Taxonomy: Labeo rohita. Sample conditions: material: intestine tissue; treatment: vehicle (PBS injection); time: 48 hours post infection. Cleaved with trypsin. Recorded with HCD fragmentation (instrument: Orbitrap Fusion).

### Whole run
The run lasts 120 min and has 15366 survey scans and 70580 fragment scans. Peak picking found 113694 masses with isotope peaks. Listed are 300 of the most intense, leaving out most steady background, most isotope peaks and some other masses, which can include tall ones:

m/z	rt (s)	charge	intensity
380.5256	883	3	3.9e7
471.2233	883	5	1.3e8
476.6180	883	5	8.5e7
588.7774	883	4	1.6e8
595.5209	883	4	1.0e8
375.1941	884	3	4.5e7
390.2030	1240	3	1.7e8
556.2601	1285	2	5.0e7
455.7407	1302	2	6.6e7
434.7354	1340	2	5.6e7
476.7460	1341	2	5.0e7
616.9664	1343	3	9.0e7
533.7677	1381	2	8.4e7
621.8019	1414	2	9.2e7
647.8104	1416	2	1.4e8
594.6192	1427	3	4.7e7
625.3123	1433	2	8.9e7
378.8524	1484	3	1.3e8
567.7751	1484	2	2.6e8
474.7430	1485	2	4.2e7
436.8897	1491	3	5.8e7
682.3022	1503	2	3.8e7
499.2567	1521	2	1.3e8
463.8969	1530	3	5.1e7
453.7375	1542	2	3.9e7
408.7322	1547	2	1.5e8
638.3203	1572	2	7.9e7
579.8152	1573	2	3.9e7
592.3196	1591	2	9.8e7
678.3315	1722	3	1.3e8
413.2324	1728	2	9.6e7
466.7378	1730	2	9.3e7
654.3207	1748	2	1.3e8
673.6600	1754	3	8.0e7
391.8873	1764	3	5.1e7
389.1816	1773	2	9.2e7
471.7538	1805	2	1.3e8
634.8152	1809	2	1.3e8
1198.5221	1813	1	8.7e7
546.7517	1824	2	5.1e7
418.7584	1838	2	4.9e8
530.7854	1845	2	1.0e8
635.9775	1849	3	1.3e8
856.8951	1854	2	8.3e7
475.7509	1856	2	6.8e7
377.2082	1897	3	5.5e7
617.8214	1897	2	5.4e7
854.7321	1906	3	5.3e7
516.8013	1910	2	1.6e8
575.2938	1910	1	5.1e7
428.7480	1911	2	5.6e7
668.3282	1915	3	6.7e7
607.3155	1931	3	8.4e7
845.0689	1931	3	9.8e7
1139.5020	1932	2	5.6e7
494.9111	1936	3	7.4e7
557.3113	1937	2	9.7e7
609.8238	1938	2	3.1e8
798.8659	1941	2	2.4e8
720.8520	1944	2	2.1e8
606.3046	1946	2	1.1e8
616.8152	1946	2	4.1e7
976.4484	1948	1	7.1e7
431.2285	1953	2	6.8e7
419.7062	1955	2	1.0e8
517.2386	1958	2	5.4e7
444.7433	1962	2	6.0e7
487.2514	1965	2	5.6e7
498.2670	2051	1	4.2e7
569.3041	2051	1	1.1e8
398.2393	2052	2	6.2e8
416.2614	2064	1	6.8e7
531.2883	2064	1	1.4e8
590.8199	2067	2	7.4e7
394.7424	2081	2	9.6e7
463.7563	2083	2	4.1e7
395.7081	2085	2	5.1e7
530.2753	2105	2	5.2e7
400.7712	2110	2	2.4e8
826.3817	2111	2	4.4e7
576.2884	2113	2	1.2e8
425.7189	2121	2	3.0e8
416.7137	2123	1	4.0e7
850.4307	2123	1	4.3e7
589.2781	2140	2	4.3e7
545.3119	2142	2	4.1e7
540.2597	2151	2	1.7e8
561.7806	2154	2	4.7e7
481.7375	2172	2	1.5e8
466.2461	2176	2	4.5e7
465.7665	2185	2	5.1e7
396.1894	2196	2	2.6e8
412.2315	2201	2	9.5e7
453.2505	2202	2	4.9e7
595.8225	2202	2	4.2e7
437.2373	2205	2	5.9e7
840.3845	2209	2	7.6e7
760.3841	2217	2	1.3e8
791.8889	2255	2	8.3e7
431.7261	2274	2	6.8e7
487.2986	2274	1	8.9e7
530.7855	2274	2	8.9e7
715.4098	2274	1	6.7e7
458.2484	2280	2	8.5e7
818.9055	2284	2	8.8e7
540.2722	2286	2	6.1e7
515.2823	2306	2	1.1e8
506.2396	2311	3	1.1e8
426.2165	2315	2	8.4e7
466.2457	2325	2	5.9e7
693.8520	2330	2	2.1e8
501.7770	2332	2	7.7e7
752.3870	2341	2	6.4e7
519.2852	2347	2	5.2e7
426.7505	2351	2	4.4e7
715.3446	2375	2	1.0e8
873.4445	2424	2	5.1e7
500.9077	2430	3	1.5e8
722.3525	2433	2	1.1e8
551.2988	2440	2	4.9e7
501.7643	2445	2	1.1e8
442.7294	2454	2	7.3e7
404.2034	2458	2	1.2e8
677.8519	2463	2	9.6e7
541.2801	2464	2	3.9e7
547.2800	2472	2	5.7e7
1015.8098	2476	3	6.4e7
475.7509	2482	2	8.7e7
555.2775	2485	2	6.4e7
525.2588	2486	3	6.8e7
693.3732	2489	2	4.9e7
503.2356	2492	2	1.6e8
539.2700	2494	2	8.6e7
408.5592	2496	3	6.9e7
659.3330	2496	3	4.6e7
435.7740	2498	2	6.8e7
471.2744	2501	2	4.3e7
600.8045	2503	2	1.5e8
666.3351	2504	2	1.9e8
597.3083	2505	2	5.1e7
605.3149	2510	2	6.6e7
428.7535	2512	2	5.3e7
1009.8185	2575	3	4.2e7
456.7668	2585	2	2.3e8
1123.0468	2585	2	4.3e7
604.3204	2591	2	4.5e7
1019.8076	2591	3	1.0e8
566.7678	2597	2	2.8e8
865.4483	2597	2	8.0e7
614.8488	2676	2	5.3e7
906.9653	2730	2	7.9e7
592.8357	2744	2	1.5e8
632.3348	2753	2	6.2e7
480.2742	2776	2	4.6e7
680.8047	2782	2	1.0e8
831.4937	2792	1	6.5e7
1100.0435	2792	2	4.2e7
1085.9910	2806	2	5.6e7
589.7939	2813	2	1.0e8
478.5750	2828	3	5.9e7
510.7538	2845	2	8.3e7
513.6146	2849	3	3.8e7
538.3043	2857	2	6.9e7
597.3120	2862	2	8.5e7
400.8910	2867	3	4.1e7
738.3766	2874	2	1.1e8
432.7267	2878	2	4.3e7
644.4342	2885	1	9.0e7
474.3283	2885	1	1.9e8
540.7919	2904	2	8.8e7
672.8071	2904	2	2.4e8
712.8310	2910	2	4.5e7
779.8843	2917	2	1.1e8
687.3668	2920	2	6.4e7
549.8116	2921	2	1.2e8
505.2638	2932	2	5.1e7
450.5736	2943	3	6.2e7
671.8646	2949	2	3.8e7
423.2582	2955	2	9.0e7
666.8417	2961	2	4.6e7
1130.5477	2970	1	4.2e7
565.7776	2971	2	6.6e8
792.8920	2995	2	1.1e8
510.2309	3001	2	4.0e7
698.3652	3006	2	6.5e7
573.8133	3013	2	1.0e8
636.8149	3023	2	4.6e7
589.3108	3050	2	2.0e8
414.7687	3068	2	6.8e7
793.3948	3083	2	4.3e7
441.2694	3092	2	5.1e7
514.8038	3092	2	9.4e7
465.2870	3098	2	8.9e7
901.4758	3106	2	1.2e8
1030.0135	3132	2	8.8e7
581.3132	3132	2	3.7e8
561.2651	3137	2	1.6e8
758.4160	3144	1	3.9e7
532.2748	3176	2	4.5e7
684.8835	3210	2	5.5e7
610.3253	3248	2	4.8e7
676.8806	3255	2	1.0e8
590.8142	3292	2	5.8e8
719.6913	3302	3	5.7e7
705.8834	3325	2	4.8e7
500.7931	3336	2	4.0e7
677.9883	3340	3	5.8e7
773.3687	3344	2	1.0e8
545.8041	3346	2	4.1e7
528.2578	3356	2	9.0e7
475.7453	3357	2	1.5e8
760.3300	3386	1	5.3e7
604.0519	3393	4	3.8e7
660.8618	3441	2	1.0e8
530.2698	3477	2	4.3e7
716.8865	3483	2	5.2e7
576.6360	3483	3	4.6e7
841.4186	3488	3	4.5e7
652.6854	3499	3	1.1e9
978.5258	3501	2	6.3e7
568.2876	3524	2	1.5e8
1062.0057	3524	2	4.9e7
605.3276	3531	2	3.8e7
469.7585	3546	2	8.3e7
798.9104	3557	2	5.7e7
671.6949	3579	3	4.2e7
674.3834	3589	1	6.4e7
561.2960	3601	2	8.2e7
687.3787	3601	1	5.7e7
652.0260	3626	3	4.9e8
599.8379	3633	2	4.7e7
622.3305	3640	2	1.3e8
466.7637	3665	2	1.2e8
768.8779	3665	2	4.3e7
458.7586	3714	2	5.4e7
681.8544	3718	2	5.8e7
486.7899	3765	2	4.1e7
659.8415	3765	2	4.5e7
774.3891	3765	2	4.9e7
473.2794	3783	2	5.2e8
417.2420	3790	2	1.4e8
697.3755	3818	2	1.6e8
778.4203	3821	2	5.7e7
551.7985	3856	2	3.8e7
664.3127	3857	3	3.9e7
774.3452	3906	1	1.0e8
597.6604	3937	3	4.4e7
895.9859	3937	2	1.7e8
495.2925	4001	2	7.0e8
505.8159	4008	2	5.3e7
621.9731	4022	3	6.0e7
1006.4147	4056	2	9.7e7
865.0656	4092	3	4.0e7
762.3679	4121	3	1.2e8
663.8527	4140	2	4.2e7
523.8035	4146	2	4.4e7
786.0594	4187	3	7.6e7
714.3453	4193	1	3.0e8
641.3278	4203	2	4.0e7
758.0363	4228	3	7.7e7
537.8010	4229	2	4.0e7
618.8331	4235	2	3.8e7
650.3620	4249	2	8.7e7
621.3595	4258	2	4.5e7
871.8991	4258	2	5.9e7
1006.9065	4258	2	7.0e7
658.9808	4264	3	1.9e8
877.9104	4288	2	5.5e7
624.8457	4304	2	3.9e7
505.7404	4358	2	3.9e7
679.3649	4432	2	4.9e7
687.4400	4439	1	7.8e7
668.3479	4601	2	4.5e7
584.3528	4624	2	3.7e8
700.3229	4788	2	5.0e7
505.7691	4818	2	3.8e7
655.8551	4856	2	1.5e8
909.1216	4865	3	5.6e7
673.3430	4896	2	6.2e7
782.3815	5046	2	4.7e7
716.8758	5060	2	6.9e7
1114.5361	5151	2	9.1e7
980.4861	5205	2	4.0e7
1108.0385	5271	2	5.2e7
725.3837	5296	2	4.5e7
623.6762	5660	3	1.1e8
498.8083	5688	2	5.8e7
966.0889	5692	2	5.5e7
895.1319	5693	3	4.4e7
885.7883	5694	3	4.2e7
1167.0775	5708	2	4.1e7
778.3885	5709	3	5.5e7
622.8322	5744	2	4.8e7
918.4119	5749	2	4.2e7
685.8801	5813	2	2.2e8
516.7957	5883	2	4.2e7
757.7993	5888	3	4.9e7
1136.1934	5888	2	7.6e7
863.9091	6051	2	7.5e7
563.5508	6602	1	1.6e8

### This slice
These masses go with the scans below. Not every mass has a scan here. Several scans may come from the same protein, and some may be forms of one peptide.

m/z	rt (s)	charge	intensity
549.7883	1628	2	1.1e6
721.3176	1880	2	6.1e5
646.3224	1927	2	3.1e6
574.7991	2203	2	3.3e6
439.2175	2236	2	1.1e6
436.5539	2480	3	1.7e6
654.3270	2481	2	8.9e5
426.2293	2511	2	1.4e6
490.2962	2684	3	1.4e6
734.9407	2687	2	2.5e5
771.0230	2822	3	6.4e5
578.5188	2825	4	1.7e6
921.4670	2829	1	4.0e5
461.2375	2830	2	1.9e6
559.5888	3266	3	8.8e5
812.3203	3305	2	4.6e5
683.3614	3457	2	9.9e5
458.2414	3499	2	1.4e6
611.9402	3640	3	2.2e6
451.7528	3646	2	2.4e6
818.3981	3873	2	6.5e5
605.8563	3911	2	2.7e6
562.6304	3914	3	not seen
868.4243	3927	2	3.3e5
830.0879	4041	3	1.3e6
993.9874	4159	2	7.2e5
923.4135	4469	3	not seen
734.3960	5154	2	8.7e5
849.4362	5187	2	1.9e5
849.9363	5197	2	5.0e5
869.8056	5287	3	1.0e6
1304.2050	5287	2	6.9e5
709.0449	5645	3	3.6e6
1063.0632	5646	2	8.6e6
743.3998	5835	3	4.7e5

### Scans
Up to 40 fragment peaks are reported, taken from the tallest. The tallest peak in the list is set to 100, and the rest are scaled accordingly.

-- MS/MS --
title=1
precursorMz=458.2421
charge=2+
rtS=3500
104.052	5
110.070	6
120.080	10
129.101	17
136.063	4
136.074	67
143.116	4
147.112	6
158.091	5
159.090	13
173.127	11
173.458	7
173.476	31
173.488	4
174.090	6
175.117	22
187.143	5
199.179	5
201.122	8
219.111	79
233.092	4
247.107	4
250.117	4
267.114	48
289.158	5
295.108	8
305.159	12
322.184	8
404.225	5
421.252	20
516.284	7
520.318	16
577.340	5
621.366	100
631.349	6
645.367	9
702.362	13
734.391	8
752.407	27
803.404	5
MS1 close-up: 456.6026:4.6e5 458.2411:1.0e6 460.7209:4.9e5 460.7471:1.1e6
Explained peaks:
175.117	y1 +R
322.184	y2 +F
421.252	y3 +V
520.318	y4 +V
621.366	y5 +T
752.407	y6 +M
295.108	b2 +YM
158.091	y1-NH3
305.159	y2-NH3
404.225	y3-NH3
734.391	y6-H2O
267.114	a2
173.127	int(TV-CO)
201.122	int(TV)
233.092	int(MT)
104.052	imm M
120.080	imm F
136.074	imm Y
Shortlist:
#1 YMTVVFR, 0.99
Protein: Deleted in malignant brain tumors 1-like protein (ROHU_018188, A0A498N6R7)

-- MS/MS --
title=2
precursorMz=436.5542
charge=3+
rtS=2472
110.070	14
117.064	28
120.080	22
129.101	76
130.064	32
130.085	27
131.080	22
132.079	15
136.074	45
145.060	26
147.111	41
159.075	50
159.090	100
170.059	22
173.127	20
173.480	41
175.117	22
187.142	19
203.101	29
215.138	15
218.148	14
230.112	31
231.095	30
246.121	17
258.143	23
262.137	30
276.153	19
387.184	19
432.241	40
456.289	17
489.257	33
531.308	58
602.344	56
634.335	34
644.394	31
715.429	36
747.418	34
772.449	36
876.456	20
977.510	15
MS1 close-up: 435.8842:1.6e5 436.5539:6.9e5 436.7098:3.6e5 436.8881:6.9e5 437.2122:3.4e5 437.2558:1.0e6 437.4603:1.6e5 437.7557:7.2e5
Explained peaks:
147.111	y1 +K
276.153	y2 +E
203.101	y3 2+ +E
634.335	y5 +TK
747.418	y6 +L
876.456	y7 +E
977.510	y8 +T
489.257	y8 2+
145.060	b2 +GS
129.101	y1-H2O
130.085	y1-NH3
258.143	y2-H2O
387.184	y3-H2O
117.064	a2
159.090	imm W
Shortlist:
#1 GSWTELTKEEK, 0.99
Protein: Cytochrome c oxidase subunit 4 (H4Q32_020057, A0ABQ8LGK2)

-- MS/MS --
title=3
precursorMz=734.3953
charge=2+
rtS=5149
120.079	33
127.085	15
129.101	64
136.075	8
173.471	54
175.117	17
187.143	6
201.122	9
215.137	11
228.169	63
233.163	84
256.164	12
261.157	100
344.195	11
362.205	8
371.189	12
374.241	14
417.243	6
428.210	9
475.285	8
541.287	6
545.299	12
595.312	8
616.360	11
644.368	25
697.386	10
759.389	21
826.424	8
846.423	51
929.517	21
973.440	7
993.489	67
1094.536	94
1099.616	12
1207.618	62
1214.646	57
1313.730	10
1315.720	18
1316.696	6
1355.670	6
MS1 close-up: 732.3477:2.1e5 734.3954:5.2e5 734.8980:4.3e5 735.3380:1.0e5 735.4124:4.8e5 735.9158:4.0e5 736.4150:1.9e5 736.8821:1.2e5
Explained peaks:
175.117	y1 +R
417.243	y3 +LE
545.299	y4 +Q
644.368	y5 +V
759.389	y6 +D
846.423	y7 +S
993.489	y8 +F
1094.536	y9 +T
1207.618	y10 +L
261.157	b2 +IF
374.241	b3 +L
475.285	b4 +T
595.312	y10-H2O 2+
233.163	a2
187.143	int(LT-CO)
215.137	int(LT)
344.195	int(FLT-H2O)
362.205	int(FLT)
371.189	int(QLE)
120.079	imm F
Shortlist:
#1 IFLTFSDVQLER, 0.99
Protein: Deleted in malignant brain tumors 1-like protein (ROHU_018188, A0A498N6R7)

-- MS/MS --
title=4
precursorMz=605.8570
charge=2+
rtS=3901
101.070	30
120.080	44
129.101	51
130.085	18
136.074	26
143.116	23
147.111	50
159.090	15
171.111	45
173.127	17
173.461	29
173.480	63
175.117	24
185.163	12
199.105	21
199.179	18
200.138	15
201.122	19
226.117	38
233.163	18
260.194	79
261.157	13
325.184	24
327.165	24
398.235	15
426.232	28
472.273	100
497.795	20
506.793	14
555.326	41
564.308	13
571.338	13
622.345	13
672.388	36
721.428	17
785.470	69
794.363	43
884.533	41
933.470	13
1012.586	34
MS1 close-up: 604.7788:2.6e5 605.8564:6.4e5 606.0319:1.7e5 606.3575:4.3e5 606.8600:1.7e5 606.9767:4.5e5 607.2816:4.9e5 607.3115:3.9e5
Explained peaks:
147.111	y1 +K
260.194	y2 +I
472.273	y4 +PD
571.338	y5 +V
672.388	y6 +T
785.470	y7 +L
884.533	y8 +V
1012.586	y9 +Q
555.326	y10 2+ +P
199.105	b2 +TP
327.165	b3 +Q
426.232	b4 +V
129.101	y1-H2O
130.085	y1-NH3
497.795	y9-H2O 2+
622.345	b6-H2O
721.428	b7-H2O
171.111	a2
398.235	a4
173.127	int(TV-CO)
201.122	int(TV)
226.117	int(PQ)
325.184	int(PQV)
101.070	imm Q
Shortlist:
#1 TPQVLTVPDIK, 0.99
Protein: Nucleophosmin (ROHU_010541, A0A498LVF1)

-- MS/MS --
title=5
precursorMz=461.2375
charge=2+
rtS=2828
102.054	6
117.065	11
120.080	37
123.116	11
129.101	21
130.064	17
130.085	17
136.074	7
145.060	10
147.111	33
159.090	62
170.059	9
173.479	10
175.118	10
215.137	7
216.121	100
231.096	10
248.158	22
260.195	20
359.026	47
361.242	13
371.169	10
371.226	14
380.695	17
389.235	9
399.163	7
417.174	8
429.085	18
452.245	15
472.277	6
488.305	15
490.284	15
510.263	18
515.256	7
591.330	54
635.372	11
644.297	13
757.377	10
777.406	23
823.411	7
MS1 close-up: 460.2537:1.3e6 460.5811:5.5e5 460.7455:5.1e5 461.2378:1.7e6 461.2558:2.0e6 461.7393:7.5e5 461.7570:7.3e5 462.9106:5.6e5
Against scan 2, this peptide measures about 386.18 Da lighter. Shared peaks include scan 2's b2 and y1. Moved by the same mass: that scan's y5 to 248.158 (y2 here), y6 to 361.242 (y3 here), y7 to 490.284 (y4 here), y8 to 591.330 (y5 here).
Explained peaks:
147.111	y1 +K
248.158	y2 +T
361.242	y3 +L
490.284	y4 +E
591.330	y5 +T
777.406	y6 +W
145.060	b2 +GS
129.101	y1-H2O
130.085	y1-NH3
472.277	y4-H2O
380.695	y6-NH3 2+
117.065	a2
399.163	int(WTE-H2O)
417.174	int(WTE)
102.054	imm E
159.090	imm W
Shortlist:
#1 GSWTELTK, 0.95
Protein: Cytochrome c oxidase subunit 4 (H4Q32_020057, A0ABQ8LGK2)

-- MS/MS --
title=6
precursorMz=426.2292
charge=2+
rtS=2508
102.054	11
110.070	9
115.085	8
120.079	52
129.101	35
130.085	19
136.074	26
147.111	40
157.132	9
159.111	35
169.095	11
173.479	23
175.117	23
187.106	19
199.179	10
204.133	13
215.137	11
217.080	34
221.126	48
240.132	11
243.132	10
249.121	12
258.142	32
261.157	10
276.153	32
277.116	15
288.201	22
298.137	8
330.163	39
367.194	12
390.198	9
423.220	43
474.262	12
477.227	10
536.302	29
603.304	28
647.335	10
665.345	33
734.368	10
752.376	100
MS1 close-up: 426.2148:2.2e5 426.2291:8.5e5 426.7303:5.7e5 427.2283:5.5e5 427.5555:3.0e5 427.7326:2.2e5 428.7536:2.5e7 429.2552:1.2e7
Explained peaks:
147.111	y1 +K
276.153	y2 +E
423.220	y3 +F
536.302	y4 +L
665.345	y5 +E
752.376	y6 +S
187.106	b2 +VS
129.101	y1-H2O
130.085	y1-NH3
258.142	y2-H2O
647.335	y5-H2O
734.368	y6-H2O
169.095	b2-H2O
298.137	b3-H2O
159.111	a2
215.137	int(EL-CO)
217.080	int(SE)
243.132	int(EL)
249.121	int(FE-CO)
261.157	int(LF)
277.116	int(FE)
330.163	int(SEL)
390.198	int(ELF)
477.227	int(SELF)
102.054	imm E
120.079	imm F
Shortlist:
#1 VSELFEK, 0.98
Protein: Sorting nexin-6 (ROHU_025864, A0A498MDJ5)

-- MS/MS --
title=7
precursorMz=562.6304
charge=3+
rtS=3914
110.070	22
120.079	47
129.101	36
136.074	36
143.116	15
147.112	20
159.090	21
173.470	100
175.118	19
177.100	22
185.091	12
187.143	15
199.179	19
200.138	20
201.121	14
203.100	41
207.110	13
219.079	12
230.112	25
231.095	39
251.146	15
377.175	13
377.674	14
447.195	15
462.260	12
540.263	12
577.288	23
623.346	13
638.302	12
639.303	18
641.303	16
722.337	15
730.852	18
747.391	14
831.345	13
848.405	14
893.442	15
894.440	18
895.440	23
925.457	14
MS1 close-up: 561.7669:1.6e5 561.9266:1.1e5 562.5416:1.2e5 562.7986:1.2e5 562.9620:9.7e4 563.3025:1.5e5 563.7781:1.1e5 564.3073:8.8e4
Explained peaks: nothing assigned
Shortlist: unassigned

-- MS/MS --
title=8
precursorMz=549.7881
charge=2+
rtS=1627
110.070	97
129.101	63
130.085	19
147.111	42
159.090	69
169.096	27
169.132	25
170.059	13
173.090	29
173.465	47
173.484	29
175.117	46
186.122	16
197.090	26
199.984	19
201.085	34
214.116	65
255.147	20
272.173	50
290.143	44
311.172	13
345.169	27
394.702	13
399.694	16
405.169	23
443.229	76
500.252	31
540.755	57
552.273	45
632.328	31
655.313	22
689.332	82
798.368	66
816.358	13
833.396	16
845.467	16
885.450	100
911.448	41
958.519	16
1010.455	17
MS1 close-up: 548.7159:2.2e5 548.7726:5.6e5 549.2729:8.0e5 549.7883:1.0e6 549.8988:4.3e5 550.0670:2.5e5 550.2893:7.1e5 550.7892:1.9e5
Explained peaks:
147.111	y1 +K
552.273	y5
689.332	y6 +H
345.169	y6 2+
394.702	y7 2+ +V
885.450	y8 +P
443.229	y8 2+
500.252	y9 2+ +N
214.116	b2 +VN
311.172	b3 +P
129.101	y1-H2O
130.085	y1-NH3
197.090	b2-NH3
186.122	a2
110.070	imm H
Shortlist:
#1 VNPVHGFSNK, 0.99
Protein: Cytochrome c oxidase subunit 4 (H4Q32_020057, A0ABQ8LGK2)

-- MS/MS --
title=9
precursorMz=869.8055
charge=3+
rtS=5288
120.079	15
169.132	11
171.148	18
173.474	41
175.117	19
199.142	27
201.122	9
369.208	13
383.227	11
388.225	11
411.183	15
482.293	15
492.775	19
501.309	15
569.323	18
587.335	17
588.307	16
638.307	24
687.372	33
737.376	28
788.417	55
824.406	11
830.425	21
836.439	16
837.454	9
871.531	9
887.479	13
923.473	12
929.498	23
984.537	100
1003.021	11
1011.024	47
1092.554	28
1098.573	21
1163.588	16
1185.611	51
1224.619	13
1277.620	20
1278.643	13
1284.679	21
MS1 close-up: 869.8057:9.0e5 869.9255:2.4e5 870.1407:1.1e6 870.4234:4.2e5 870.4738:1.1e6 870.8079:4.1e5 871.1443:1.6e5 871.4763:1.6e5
Explained peaks:
175.117	y1 +R
388.225	y3 +NV
501.309	y4 +L
687.372	y6 +GE
788.417	y7 +T
887.479	y8 +V
984.537	y9 +P
492.775	y9 2+
1098.573	y10 +N
1185.611	y11 +S
1284.679	y12 +V
1011.024	y19 2+
199.142	b2 +VV
587.335	b6
369.208	b4-H2O
482.293	b5-H2O
569.323	b6-H2O
171.148	a2
201.122	int(VT)
411.183	int(PPTD)
638.307	int(PPTDLN)
Shortlist:
#1 VVTSLSPPTDLNVVSNPVTGELNVR, 0.99
Protein: Fibronectin (H4Q32_005590, A0ABQ8N1D9)
Apparently also in the isolation window: DAFQNAYVELGGLGER [z=2] - y6 588.307, y8 830.425, y9 929.498, y10 1092.554, y11 1163.588

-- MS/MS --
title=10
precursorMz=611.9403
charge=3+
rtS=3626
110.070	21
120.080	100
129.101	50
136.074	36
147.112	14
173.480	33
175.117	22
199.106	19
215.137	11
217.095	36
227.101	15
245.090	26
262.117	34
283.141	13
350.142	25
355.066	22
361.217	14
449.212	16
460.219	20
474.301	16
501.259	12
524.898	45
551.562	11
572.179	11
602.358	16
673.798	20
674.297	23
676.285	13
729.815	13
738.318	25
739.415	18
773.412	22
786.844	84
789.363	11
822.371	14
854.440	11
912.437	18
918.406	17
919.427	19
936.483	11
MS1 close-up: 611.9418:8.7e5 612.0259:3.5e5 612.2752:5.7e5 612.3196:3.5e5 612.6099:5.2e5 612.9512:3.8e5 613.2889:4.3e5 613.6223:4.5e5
Explained peaks:
175.117	y1 +R
361.217	y3 +SV
474.301	y4 +L
602.358	y5 +Q
739.415	y6 +H
854.440	y7 +D
501.259	y8 2+ +F
673.798	y11 2+ +DDD
738.318	y12 2+ +E
786.844	y13 2+ +P
524.898	y13 3+
262.117	b2 +FN
245.090	b2-NH3
199.106	int(PE-CO)
227.101	int(PE)
572.179	int(PEDDD)
110.070	imm H
120.080	imm F
674.297	y11 2+ iso1
Shortlist:
#1 FNPEDDDFDHQLSVR, 0.99
Protein: Nucleophosmin (ROHU_010541, A0A498LVF1)

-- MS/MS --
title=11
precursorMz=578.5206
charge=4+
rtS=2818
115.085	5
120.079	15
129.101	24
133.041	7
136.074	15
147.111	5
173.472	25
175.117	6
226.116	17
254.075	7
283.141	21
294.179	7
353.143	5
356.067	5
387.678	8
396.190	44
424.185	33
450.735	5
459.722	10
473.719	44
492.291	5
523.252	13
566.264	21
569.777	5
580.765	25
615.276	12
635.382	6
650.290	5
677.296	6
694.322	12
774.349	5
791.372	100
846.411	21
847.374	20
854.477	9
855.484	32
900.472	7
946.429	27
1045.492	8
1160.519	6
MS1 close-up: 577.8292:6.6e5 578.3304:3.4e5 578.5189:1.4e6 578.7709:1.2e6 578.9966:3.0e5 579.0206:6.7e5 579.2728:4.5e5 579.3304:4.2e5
Explained peaks:
175.117	y1 +R
566.264	y4 +YNN
694.322	y5 +Q
791.372	y6 +P
396.190	y6 2+
424.185	b8 2+
946.429	b9 +V
473.719	b9 2+
1045.492	b10 +V
523.252	b10 2+
1160.519	b11 +D
580.765	b11 2+
677.296	y5-NH3
774.349	y6-NH3
387.678	y6-NH3 2+
115.085	a2
226.116	int(PQ)
133.041	imm C(cam)
136.074	imm Y
Shortlist:
#1 AAHTHDVDVVDC[+57.0215]SIPQYNNR, 0.90
Protein: Cytochrome c oxidase subunit 4 (H4Q32_020057, A0ABQ8LGK2)

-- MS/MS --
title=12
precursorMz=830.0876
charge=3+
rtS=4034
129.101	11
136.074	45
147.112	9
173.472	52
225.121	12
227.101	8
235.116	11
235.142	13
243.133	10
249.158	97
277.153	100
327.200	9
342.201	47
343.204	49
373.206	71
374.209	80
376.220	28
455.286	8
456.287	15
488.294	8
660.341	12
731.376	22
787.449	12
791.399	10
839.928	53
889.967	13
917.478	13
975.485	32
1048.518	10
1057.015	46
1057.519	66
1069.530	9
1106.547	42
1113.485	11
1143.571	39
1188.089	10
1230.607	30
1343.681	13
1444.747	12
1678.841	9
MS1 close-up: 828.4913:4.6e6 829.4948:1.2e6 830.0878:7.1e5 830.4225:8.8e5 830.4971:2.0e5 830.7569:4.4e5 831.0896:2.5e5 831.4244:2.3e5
Explained peaks:
660.341	y5
731.376	y6 +A
917.478	y8 +SV
1143.571	y10 +PE
1230.607	y11 +S
1343.681	y12 +L
1444.747	y13 +T
791.399	y14 2+ +H
1678.841	y15 +P
839.928	y15 2+
975.485	y18 2+ +GDV
1057.015	y19 2+ +Y
1106.547	y20 2+ +V
1188.089	y21 2+ +Y
277.153	b2 +IY
376.220	b3 +V
249.158	a2
227.101	int(PE)
235.116	int(PH)
136.074	imm Y
1057.519	y19 2+ iso1
Shortlist:
#1 IYVYGDVPHTLSPESVAQQTQR, 0.99
Protein: Cytochrome c oxidase subunit 4 (H4Q32_020057, A0ABQ8LGK2)

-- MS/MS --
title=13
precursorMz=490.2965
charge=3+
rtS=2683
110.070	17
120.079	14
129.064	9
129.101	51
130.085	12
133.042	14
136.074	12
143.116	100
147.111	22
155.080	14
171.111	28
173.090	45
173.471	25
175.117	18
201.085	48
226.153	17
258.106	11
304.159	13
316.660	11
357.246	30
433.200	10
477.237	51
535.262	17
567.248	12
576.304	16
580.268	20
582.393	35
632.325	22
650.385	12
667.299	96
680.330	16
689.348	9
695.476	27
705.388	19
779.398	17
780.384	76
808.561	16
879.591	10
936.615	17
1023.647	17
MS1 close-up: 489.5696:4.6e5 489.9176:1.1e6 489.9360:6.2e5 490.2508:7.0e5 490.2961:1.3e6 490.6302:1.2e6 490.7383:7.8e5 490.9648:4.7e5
Explained peaks:
147.111	y1 +K
357.246	y3 +PI
582.393	y5 +PK
695.476	y6 +L
808.561	y7 +I
879.591	y8 +A
936.615	y9 +G
1023.647	y10 +S
171.111	b2 +AV
129.101	y1-H2O
130.085	y1-NH3
143.116	a2
Shortlist:
#1 AVSSTSGAILPKPIK, 0.99
Protein: Essential MCU regulator, mitochondrial (H4Q32_004761, A0ABQ8MZ78)

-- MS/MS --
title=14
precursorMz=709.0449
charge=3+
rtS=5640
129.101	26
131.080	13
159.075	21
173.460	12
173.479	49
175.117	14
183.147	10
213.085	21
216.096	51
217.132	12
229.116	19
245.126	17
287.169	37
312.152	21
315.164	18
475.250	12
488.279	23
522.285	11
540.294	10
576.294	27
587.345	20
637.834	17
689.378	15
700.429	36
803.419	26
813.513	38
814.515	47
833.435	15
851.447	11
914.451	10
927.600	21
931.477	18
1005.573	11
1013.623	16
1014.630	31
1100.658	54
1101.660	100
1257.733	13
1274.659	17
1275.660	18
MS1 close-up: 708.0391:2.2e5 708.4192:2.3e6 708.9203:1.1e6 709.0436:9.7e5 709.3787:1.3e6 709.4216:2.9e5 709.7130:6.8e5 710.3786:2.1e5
Explained peaks:
475.250	y4
576.294	y5 +T
689.378	y6 +L
803.419	y7 +N
931.477	y8 +Q
1274.659	y11 +PFV
637.834	y11 2+
229.116	b2 +LD
540.294	b5 +TPL
851.447	b8 +PDV
129.101	y1-H2O
914.451	y8-NH3
312.152	b3-H2O
522.285	b5-H2O
833.435	b8-H2O
1275.660	y11 iso1
Shortlist:
#1 LDTPLPDVPFVQNLTAEQK, 0.90
Protein: Cytochrome c oxidase subunit 4 (H4Q32_020057, A0ABQ8LGK2)
Apparently also in the isolation window: SAGVSSLILVALER [z=2] - b2 159.075, y1 175.117, b3 216.096, b4 315.164, y4 488.279, y5 587.345, y6 700.429, y7 813.513, y9 1013.623, y10 1100.658

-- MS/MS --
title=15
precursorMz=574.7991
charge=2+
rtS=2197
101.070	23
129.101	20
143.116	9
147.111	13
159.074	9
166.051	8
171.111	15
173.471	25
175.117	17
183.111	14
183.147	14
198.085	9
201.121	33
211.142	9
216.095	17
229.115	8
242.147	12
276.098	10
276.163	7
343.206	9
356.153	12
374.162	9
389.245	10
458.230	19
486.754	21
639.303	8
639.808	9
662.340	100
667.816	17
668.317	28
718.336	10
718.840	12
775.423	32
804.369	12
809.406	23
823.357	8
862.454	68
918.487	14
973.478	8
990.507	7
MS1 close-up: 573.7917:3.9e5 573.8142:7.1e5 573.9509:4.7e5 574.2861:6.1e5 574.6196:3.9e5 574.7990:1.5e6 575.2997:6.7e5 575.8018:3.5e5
Explained peaks:
175.117	y1 +R
276.163	y2 +T
389.245	y3 +I
662.340	y6 +SGE
775.423	y7 +L
862.454	y8 +S
990.507	y9 +Q
159.074	b2 +AS
374.162	b4 +QS
973.478	y9-NH3
486.754	y9-H2O 2+
356.153	b4-H2O
183.111	int(SL-H2O)
198.085	int(SQ-H2O)
201.121	int(SL)
216.095	int(SQ)
101.070	imm Q
Shortlist:
#1 ASQSLSGEITR, 0.99
Protein: Deleted in malignant brain tumors 1-like protein (ROHU_018188, A0A498N6R7)

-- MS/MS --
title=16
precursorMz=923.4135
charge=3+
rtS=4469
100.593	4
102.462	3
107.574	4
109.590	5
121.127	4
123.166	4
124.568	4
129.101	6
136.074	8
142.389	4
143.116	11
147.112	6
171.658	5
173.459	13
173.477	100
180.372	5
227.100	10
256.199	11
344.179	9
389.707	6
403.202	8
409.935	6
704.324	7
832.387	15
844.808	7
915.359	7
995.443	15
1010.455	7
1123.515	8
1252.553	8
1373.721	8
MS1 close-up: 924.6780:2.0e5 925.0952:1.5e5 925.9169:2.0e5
Explained peaks:
403.202	y3 +NNR
704.324	y6 +DSV
832.387	y7 +Q
995.443	y8 +Y
1123.515	y9 +Q
344.179	b3 +[+42.0106]-TTV
227.100	b2-H2O
136.074	imm Y
Shortlist:
#1 [+42.0106]-TTVAAEYDHMDIQQQYQDSVNNR, 0.90
Protein: Spectrin beta non-erythrocytic 1-like protein (ROHU_032068, A0A498LLL5)

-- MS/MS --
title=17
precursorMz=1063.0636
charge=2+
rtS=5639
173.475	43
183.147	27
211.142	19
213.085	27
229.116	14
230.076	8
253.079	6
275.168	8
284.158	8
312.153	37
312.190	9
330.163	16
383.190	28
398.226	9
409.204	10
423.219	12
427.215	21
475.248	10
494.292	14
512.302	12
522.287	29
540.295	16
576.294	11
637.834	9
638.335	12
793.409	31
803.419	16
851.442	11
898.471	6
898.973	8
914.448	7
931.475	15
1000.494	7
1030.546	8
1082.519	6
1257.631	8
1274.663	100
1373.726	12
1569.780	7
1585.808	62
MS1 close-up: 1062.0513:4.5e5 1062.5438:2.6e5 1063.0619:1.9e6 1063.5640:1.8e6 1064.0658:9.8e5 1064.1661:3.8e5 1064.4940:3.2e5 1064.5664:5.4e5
The same neutral mass as scan 14, in a different charge state and at about the same time. Recurring here: scan 14's b5, b8, y4, y5, y7, y8, y11 and y11 2+.
Explained peaks:
275.168	y2 +QK
475.248	y4 +AE
576.294	y5 +T
803.419	y7 +NL
931.475	y8 +Q
1030.546	y9 +V
1274.663	y11 +PF
637.834	y11 2+
1373.726	y12 +V
1585.808	y14 +PD
793.409	y14 2+
898.471	y16 2+ +PL
229.116	b2 +LD
330.163	b3 +T
427.215	b4 +P
540.295	b5 +L
851.442	b8 +PDV
914.448	y8-NH3
1257.631	y11-NH3
312.153	b3-H2O
409.204	b4-H2O
522.287	b5-H2O
512.302	a5
183.147	int(PL-CO)
211.142	int(PL)
213.085	int(PD)
312.190	int(TPL)
423.219	int(PLPD)
638.335	y11 2+ iso1
898.973	y16 2+ iso1
Shortlist:
#1 LDTPLPDVPFVQNLTAEQK, 0.99
Protein: Cytochrome c oxidase subunit 4 (H4Q32_020057, A0ABQ8LGK2)

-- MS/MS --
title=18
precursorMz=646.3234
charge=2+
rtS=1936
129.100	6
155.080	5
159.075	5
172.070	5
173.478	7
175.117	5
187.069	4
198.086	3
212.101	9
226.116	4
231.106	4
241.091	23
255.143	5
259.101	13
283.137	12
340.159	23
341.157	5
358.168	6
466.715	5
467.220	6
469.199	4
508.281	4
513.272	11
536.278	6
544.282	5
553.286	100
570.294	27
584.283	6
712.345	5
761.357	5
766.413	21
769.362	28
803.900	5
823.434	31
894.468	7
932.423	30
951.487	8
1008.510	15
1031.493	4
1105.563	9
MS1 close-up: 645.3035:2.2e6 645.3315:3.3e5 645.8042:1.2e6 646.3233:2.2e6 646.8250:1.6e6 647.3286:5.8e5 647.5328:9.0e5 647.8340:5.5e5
Explained peaks:
175.117	y1 +R
513.272	y5
570.294	y6 +G
155.080	b2 +GP
467.220	b6
761.357	b10-H2O
Shortlist:
#1 GPSGPAGTPGPPGSR, 0.90
Protein: Collagen alpha-1(XXVII) chain B-like protein (ROHU_023361, A0A498MSU5)

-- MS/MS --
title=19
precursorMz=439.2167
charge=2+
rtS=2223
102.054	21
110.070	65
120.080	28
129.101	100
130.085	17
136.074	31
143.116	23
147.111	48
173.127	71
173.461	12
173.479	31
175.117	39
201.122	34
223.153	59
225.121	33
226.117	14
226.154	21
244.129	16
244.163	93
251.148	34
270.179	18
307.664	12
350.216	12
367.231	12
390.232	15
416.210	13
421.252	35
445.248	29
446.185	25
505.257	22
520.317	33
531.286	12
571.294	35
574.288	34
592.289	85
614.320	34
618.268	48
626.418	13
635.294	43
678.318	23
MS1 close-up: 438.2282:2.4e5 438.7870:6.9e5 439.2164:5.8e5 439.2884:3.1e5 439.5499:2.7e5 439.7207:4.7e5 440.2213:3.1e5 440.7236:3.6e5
Explained peaks: nothing assigned
Shortlist: not identified

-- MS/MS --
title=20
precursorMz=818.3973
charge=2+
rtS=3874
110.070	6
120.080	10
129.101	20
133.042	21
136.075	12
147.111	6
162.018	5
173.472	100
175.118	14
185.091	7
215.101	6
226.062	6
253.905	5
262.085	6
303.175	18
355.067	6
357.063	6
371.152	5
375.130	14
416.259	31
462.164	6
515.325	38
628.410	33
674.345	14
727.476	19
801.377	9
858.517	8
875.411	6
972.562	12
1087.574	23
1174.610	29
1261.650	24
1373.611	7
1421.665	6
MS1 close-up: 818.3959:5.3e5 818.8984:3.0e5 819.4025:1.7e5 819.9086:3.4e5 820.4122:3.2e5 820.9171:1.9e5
Explained peaks:
175.118	y1 +R
303.175	y2 +Q
416.259	y3 +I
515.325	y4 +V
628.410	y5 +I
727.476	y6 +V
858.517	y7 +M
972.562	y8 +N
1087.574	y9 +D
1174.610	y10 +S
1261.650	y11 +S
1421.665	y12 +C[+57.0215]
215.101	b2 +VD
375.130	b3 +C[+57.0215]
462.164	b4 +S
133.042	imm C(cam)
Shortlist:
#1 VDC[+57.0215]SSDNMVIVIQR, 0.99
Protein: Deleted in malignant brain tumors 1-like protein (ROHU_018188, A0A498N6R7)

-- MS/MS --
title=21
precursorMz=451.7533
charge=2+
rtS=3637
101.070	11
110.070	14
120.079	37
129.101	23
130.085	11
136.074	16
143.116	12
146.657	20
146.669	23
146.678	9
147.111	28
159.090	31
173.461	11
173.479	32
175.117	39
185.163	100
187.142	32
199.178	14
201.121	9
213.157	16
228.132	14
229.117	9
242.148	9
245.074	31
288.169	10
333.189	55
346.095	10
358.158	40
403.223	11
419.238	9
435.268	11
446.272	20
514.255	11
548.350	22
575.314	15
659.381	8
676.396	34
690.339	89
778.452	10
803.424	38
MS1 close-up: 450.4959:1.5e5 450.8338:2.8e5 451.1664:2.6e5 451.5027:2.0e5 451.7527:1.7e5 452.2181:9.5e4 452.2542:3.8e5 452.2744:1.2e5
Explained peaks:
147.111	y1 +K
333.189	y2 +W
446.272	y3 +L
575.314	y4 +E
690.339	y5 +D
803.424	y6 +I
213.157	b2 +VI
129.101	y1-H2O
130.085	y1-NH3
185.163	a2
201.121	int(ID-CO)
229.117	int(ID)
245.074	int(DE)
358.158	int(IDE)
159.090	imm W
Shortlist:
#1 VIDELWK, 0.99
Protein: Nucleophosmin (ROHU_010541, A0A498LVF1)

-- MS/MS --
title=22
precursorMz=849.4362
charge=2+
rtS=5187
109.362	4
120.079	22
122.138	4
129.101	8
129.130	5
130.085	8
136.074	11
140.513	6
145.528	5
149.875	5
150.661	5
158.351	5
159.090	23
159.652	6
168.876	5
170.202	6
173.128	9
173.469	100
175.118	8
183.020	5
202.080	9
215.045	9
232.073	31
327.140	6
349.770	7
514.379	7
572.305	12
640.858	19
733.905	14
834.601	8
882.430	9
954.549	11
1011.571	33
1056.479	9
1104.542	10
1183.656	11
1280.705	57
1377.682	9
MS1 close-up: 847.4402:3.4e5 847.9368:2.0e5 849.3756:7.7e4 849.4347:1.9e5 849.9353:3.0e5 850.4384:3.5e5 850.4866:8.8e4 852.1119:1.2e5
Explained peaks:
175.118	y1 +R
954.549	y8
1011.571	y9 +G
1183.656	y11 +TA
1280.705	y12 +P
640.858	y12 2+
733.905	y13 2+ +W
232.073	b2 +AC[+57.0215]
159.090	imm W
Shortlist:
#1 AC[+57.0215]WPTAGPVDEILIR, 0.99
Protein: Leucine--tRNA ligase, cytoplasmic (ROHU_005649, A0A498N4V8)

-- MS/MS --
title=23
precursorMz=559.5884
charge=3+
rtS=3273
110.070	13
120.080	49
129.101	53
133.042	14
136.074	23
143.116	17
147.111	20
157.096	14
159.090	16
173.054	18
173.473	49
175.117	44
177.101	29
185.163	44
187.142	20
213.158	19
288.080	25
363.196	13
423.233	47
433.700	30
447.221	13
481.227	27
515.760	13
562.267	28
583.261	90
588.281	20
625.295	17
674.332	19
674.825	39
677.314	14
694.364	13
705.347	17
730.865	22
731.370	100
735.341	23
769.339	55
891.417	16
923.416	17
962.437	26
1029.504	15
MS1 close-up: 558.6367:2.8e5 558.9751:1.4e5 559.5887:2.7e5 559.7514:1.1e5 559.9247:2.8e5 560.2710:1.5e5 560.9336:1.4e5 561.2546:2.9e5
Explained peaks: nothing assigned
Shortlist: unknown

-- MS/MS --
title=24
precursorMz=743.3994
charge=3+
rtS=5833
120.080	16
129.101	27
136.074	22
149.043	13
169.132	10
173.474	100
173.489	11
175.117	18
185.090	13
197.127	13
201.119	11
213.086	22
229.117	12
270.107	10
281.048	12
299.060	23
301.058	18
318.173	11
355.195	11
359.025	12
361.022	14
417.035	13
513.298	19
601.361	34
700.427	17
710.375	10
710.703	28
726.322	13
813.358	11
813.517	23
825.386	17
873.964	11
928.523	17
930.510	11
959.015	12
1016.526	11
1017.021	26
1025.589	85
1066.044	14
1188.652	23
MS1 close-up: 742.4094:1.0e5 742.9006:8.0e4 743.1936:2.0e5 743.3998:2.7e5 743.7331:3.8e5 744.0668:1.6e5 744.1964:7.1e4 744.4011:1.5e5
Explained peaks:
175.117	y1 +R
601.361	y5
700.427	y6 +V
813.517	y7 +L
1025.589	y9 +PD
513.298	y9 2+
1188.652	y10 +Y
873.964	y15 2+
930.510	y16 2+ +L
959.015	y17 2+ +G
1016.526	y18 2+ +D
197.127	b2 +VP
726.322	b7
825.386	b8 +V
169.132	a2
185.090	int(PD-CO)
213.086	int(PD)
229.117	int(DL)
270.107	int(PDG)
136.074	imm Y
1017.021	y18 2+ iso1
Shortlist:
#1 VPDGLEDVSKYPDLVAELLR, 0.99
Protein: Dipeptidase (H4Q32_001057, A0ABQ8MHN9)

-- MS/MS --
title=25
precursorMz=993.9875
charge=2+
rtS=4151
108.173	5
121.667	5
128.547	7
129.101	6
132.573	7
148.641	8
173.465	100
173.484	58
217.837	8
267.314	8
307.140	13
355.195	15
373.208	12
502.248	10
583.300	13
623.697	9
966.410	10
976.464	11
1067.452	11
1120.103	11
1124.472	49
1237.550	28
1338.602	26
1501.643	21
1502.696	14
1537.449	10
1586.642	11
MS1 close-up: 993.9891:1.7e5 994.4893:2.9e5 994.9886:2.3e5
Explained peaks:
307.140	y2 +C[+57.0215]K
966.410	y8
1067.452	y9 +T
1124.472	y10 +G
1237.550	y11 +L
1338.602	y12 +T
1501.643	y13 +Y
373.208	b4
129.101	y1-H2O
355.195	b4-H2O
Shortlist:
#1 IASTLYTLGTQDSTDLC[+57.0215]K, 0.90
Protein: Sorting nexin-6 (ROHU_025864, A0A498MDJ5)

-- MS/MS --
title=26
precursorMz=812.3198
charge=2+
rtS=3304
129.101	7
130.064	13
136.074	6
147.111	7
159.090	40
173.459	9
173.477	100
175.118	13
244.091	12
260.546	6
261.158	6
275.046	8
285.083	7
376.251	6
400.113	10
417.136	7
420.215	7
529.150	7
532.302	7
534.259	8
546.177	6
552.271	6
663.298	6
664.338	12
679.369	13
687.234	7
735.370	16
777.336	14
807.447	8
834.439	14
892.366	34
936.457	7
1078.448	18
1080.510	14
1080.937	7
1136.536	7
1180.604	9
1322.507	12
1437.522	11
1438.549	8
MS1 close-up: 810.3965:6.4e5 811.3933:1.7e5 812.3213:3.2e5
Explained peaks:
175.118	y1 +R
420.215	y4 +SSA
534.259	y5 +N
663.298	y6 +E
777.336	y7 +N
892.366	y8 +D
1078.448	y9 +W
1322.507	y11 +DE
1437.522	y12 +D
417.136	b3 +WDD
546.177	b4 +E
159.090	imm W
Shortlist:
#1 WDDEWDNENSSAR, 0.99
Protein: Spectrin beta non-erythrocytic 1-like protein (ROHU_032068, A0A498LLL5)

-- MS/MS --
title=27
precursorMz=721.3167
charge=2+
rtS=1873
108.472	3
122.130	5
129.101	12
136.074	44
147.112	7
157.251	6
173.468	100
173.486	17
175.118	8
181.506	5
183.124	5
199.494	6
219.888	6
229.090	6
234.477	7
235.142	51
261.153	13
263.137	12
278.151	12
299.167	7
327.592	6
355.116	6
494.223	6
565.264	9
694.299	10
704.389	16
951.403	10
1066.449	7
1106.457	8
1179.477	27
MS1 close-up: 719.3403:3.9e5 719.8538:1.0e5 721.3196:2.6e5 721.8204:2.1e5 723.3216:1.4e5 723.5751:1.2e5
Explained peaks:
147.112	y1 +K
278.151	y2 +M
494.223	y4 +TD
565.264	y5 +A
694.299	y6 +E
951.403	y8 +QE
1179.477	y10 +NN
263.137	b2 +YV
129.101	y1-H2O
235.142	a2
229.090	int(NN)
136.074	imm Y
Shortlist:
#1 YVNNQEEATDMK, 0.99
Protein: NADH dehydrogenase [ubiquinone] iron-sulfur protein 8, mitochondrial (H4Q32_005006, A0ABQ8MZQ5)

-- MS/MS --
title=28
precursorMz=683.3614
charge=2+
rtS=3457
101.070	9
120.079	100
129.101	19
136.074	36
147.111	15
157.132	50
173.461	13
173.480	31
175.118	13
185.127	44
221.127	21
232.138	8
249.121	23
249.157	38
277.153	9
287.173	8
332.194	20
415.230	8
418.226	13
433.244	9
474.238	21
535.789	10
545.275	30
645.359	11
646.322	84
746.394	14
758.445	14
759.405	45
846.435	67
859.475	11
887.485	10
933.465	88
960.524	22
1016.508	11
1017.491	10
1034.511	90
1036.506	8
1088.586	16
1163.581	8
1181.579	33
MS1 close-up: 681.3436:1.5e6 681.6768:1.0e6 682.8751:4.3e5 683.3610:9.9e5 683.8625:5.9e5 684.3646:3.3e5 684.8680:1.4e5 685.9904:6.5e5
Explained peaks:
175.118	y1 +R
232.138	y2 +G
474.238	y4 +NQ
545.275	y5 +A
646.322	y6 +T
759.405	y7 +L
846.435	y8 +S
933.465	y9 +S
1034.511	y10 +T
1181.579	y11 +F
185.127	b2 +AL
332.194	b3 +F
433.244	b4 +T
1016.508	y10-H2O
1017.491	y10-NH3
415.230	b4-H2O
157.132	a2
221.127	int(FT-CO)
249.121	int(FT)
101.070	imm Q
120.079	imm F
Shortlist:
#1 ALFTSSLTANQGR, 0.99
Protein: Deleted in malignant brain tumors 1-like protein (ROHU_018188, A0A498N6R7)

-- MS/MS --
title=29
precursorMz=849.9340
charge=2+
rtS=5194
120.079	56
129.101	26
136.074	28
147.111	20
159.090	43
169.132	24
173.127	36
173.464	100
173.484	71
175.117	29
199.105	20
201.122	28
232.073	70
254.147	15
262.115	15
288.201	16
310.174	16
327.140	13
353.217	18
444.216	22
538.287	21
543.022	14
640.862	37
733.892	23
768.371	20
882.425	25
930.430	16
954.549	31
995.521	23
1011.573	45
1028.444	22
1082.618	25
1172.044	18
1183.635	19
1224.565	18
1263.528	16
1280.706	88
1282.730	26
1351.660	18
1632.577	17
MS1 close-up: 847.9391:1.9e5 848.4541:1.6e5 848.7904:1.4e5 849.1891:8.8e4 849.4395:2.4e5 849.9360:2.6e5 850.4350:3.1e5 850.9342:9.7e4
Explained peaks:
175.117	y1 +R
288.201	y2 +I
954.549	y8
1011.573	y9 +G
1082.618	y10 +A
1280.706	y12 +PT
640.862	y12 2+
733.892	y13 2+ +W
232.073	b2 +AC[+57.0215]
254.147	int(GPV)
159.090	imm W
Shortlist:
#1 AC[+57.0215]WPTAGPVDEILIR via the M+1 peak, 0.90
Protein: Leucine--tRNA ligase, cytoplasmic (ROHU_005649, A0A498N4V8)

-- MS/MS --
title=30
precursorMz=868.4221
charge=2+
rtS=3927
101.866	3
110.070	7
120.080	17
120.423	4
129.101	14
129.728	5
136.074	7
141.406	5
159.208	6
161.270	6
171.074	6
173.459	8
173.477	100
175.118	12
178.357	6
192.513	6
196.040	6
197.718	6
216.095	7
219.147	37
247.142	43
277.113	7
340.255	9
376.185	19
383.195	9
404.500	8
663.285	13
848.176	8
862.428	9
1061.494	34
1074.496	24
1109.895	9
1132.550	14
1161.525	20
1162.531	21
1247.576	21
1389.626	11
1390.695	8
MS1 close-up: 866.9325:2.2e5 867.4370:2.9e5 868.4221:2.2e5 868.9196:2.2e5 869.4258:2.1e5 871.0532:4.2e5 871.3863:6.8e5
Explained peaks:
663.285	y6
1061.494	y10
1132.550	y11 +A
1247.576	y12 +D
247.142	b2 +VF
376.185	b3 +E
129.101	y1-H2O
219.147	a2
120.080	imm F
Shortlist:
#1 VFEIDAPTTVGEDTNK, 0.90
Protein: Leucine--tRNA ligase, cytoplasmic (ROHU_005649, A0A498N4V8)

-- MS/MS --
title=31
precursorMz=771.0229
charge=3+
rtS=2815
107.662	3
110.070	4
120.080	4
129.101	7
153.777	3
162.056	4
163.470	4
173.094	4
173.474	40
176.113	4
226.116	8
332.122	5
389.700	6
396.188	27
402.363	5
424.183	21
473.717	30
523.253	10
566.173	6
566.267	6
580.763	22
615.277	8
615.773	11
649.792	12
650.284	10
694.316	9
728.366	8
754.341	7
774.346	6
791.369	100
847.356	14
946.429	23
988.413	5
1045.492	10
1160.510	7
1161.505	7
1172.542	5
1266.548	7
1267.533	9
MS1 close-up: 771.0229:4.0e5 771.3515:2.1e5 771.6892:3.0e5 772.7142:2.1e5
Same neutral mass as scan 11, at another charge and at about the same time. Shared peaks include scan 11's b10, b10 2+, b11, b11 2+, y4, y5, y6 and y6 2+.
Explained peaks:
566.267	y4
694.316	y5 +Q
791.369	y6 +P
396.188	y6 2+
1266.548	y10
847.356	b8
424.183	b8 2+
946.429	b9 +V
473.717	b9 2+
1045.492	b10 +V
523.253	b10 2+
1160.510	b11 +D
580.763	b11 2+
774.346	y6-NH3
226.116	int(PQ)
110.070	imm H
1161.505	b11 iso1
Shortlist:
#1 AAHTHDVDVVDC[+57.0215]SIPQYNNR, 0.90
Protein: Cytochrome c oxidase subunit 4 (H4Q32_020057, A0ABQ8LGK2)

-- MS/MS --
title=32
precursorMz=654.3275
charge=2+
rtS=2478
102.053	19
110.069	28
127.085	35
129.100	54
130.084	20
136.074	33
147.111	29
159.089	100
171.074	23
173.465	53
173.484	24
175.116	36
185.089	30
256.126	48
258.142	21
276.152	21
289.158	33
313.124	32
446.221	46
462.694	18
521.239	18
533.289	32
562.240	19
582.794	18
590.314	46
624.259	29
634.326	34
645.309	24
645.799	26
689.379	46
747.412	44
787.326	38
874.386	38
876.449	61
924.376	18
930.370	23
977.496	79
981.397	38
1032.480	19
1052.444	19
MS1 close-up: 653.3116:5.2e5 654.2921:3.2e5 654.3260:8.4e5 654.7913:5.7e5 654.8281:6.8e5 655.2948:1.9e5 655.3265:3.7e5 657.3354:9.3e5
Same neutral mass as scan 2, at another charge and at about the same time. The peaks in common include scan 2's y1, y2, y5, y6, y7 and y8.
Explained peaks:
147.111	y1 +K
276.152	y2 +E
533.289	y4 +KE
634.326	y5 +T
747.412	y6 +L
876.449	y7 +E
977.496	y8 +T
1032.480	b9
129.100	y1-H2O
130.084	y1-NH3
258.142	y2-H2O
313.124	b3-H2O
645.309	precursor-H2O 2+
645.799	precursor-NH3 2+
102.053	imm E
159.089	imm W
Shortlist:
#1 GSWTELTKEEK, 0.99
Protein: Cytochrome c oxidase subunit 4 (H4Q32_020057, A0ABQ8LGK2)

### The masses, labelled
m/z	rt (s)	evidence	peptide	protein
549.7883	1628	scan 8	VNPVHGFSNK	Cytochrome c oxidase subunit 4 (A0ABQ8LGK2)
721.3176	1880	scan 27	YVNNQEEATDMK	NADH dehydrogenase [ubiquinone] iron-sulfur protein 8, mitochondrial (A0ABQ8MZQ5)
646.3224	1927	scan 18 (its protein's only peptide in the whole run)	GPSGPAGTPGPPGSR	Collagen alpha-1(XXVII) chain B-like protein (A0A498MSU5) (rests on one peptide)
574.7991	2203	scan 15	ASQSLSGEITR	Deleted in malignant brain tumors 1-like protein (A0A498N6R7)
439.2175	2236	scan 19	not assigned	-
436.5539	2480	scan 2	GSWTELTKEEK	Cytochrome c oxidase subunit 4 (A0ABQ8LGK2)
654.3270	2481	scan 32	GSWTELTKEEK	Cytochrome c oxidase subunit 4 (A0ABQ8LGK2)
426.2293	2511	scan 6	VSELFEK	Sorting nexin-6 (A0A498MDJ5)
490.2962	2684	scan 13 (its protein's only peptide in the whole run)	AVSSTSGAILPKPIK	Essential MCU regulator, mitochondrial (A0ABQ8MZ78) (rests on one peptide)
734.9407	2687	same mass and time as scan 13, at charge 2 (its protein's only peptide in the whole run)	AVSSTSGAILPKPIK	Essential MCU regulator, mitochondrial (A0ABQ8MZ78) (rests on one peptide)
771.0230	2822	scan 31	AAHTHDVDVVDC[+57.0215]SIPQYNNR	Cytochrome c oxidase subunit 4 (A0ABQ8LGK2)
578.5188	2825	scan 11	AAHTHDVDVVDC[+57.0215]SIPQYNNR	Cytochrome c oxidase subunit 4 (A0ABQ8LGK2)
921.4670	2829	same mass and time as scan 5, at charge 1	GSWTELTK	Cytochrome c oxidase subunit 4 (A0ABQ8LGK2)
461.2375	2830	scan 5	GSWTELTK	Cytochrome c oxidase subunit 4 (A0ABQ8LGK2)
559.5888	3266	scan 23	not assigned	-
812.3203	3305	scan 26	WDDEWDNENSSAR	Spectrin beta non-erythrocytic 1-like protein (A0A498LLL5)
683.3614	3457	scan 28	ALFTSSLTANQGR	Deleted in malignant brain tumors 1-like protein (A0A498N6R7)
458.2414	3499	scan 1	YMTVVFR	Deleted in malignant brain tumors 1-like protein (A0A498N6R7)
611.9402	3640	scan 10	FNPEDDDFDHQLSVR	Nucleophosmin (A0A498LVF1)
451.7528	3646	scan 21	VIDELWK	Nucleophosmin (A0A498LVF1)
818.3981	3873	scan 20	VDC[+57.0215]SSDNMVIVIQR	Deleted in malignant brain tumors 1-like protein (A0A498N6R7)
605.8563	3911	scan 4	TPQVLTVPDIK	Nucleophosmin (A0A498LVF1)
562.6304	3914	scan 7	not assigned	-
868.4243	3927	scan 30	VFEIDAPTTVGEDTNK	Leucine--tRNA ligase, cytoplasmic (A0A498N4V8)
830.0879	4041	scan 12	IYVYGDVPHTLSPESVAQQTQR	Cytochrome c oxidase subunit 4 (A0ABQ8LGK2)
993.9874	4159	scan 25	IASTLYTLGTQDSTDLC[+57.0215]K	Sorting nexin-6 (A0A498MDJ5)
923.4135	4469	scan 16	[+42.0106]-TTVAAEYDHMDIQQQYQDSVNNR	Spectrin beta non-erythrocytic 1-like protein (A0A498LLL5)
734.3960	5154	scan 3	IFLTFSDVQLER	Deleted in malignant brain tumors 1-like protein (A0A498N6R7)
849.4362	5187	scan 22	AC[+57.0215]WPTAGPVDEILIR	Leucine--tRNA ligase, cytoplasmic (A0A498N4V8)
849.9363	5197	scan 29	AC[+57.0215]WPTAGPVDEILIR via the M+1 peak	Leucine--tRNA ligase, cytoplasmic (A0A498N4V8)
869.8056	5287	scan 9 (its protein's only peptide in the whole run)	VVTSLSPPTDLNVVSNPVTGELNVR	Fibronectin (A0ABQ8N1D9) (rests on one peptide)
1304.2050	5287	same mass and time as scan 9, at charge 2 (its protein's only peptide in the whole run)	VVTSLSPPTDLNVVSNPVTGELNVR	Fibronectin (A0ABQ8N1D9) (rests on one peptide)
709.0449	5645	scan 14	LDTPLPDVPFVQNLTAEQK	Cytochrome c oxidase subunit 4 (A0ABQ8LGK2)
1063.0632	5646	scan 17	LDTPLPDVPFVQNLTAEQK	Cytochrome c oxidase subunit 4 (A0ABQ8LGK2)
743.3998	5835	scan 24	VPDGLEDVSKYPDLVAELLR	Dipeptidase (A0ABQ8MHN9)

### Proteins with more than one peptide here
- Scans 1, 3, 15, 20 and 28: 5 peptides of Deleted in malignant brain tumors 1-like protein (ROHU_018188, A0A498N6R7). These scans cover residues 386-397, 436-442, 454-480 and 537-547 of its 750 residues.
- Scans 2, 5, 8, 11, 12, 14, 17, 31 and 32: 6 peptides of Cytochrome c oxidase subunit 4 (H4Q32_020057, A0ABQ8LGK2). These scans cover residues 27-65, 73-83, 128-149 and 155-164 of its 173 residues.
- Scans 4, 10 and 21: 3 peptides of Nucleophosmin (ROHU_010541, A0A498LVF1). These scans cover residues 218-232, 386-396 and 431-437 of its 443 residues.
- Scans 6 and 25: 2 peptides of Sorting nexin-6 (ROHU_025864, A0A498MDJ5). These scans cover residues 217-234 and 239-245 of its 365 residues.
- Scans 16 and 26: 2 peptides of Spectrin beta non-erythrocytic 1-like protein (ROHU_032068, A0A498LLL5). These scans cover residues 2-37 of its 68 residues.
- Scans 22, 29 and 30: 2 peptides of Leucine--tRNA ligase, cytoplasmic (ROHU_005649, A0A498N4V8). These scans cover residues 34-49 and 839-853 of its 1199 residues.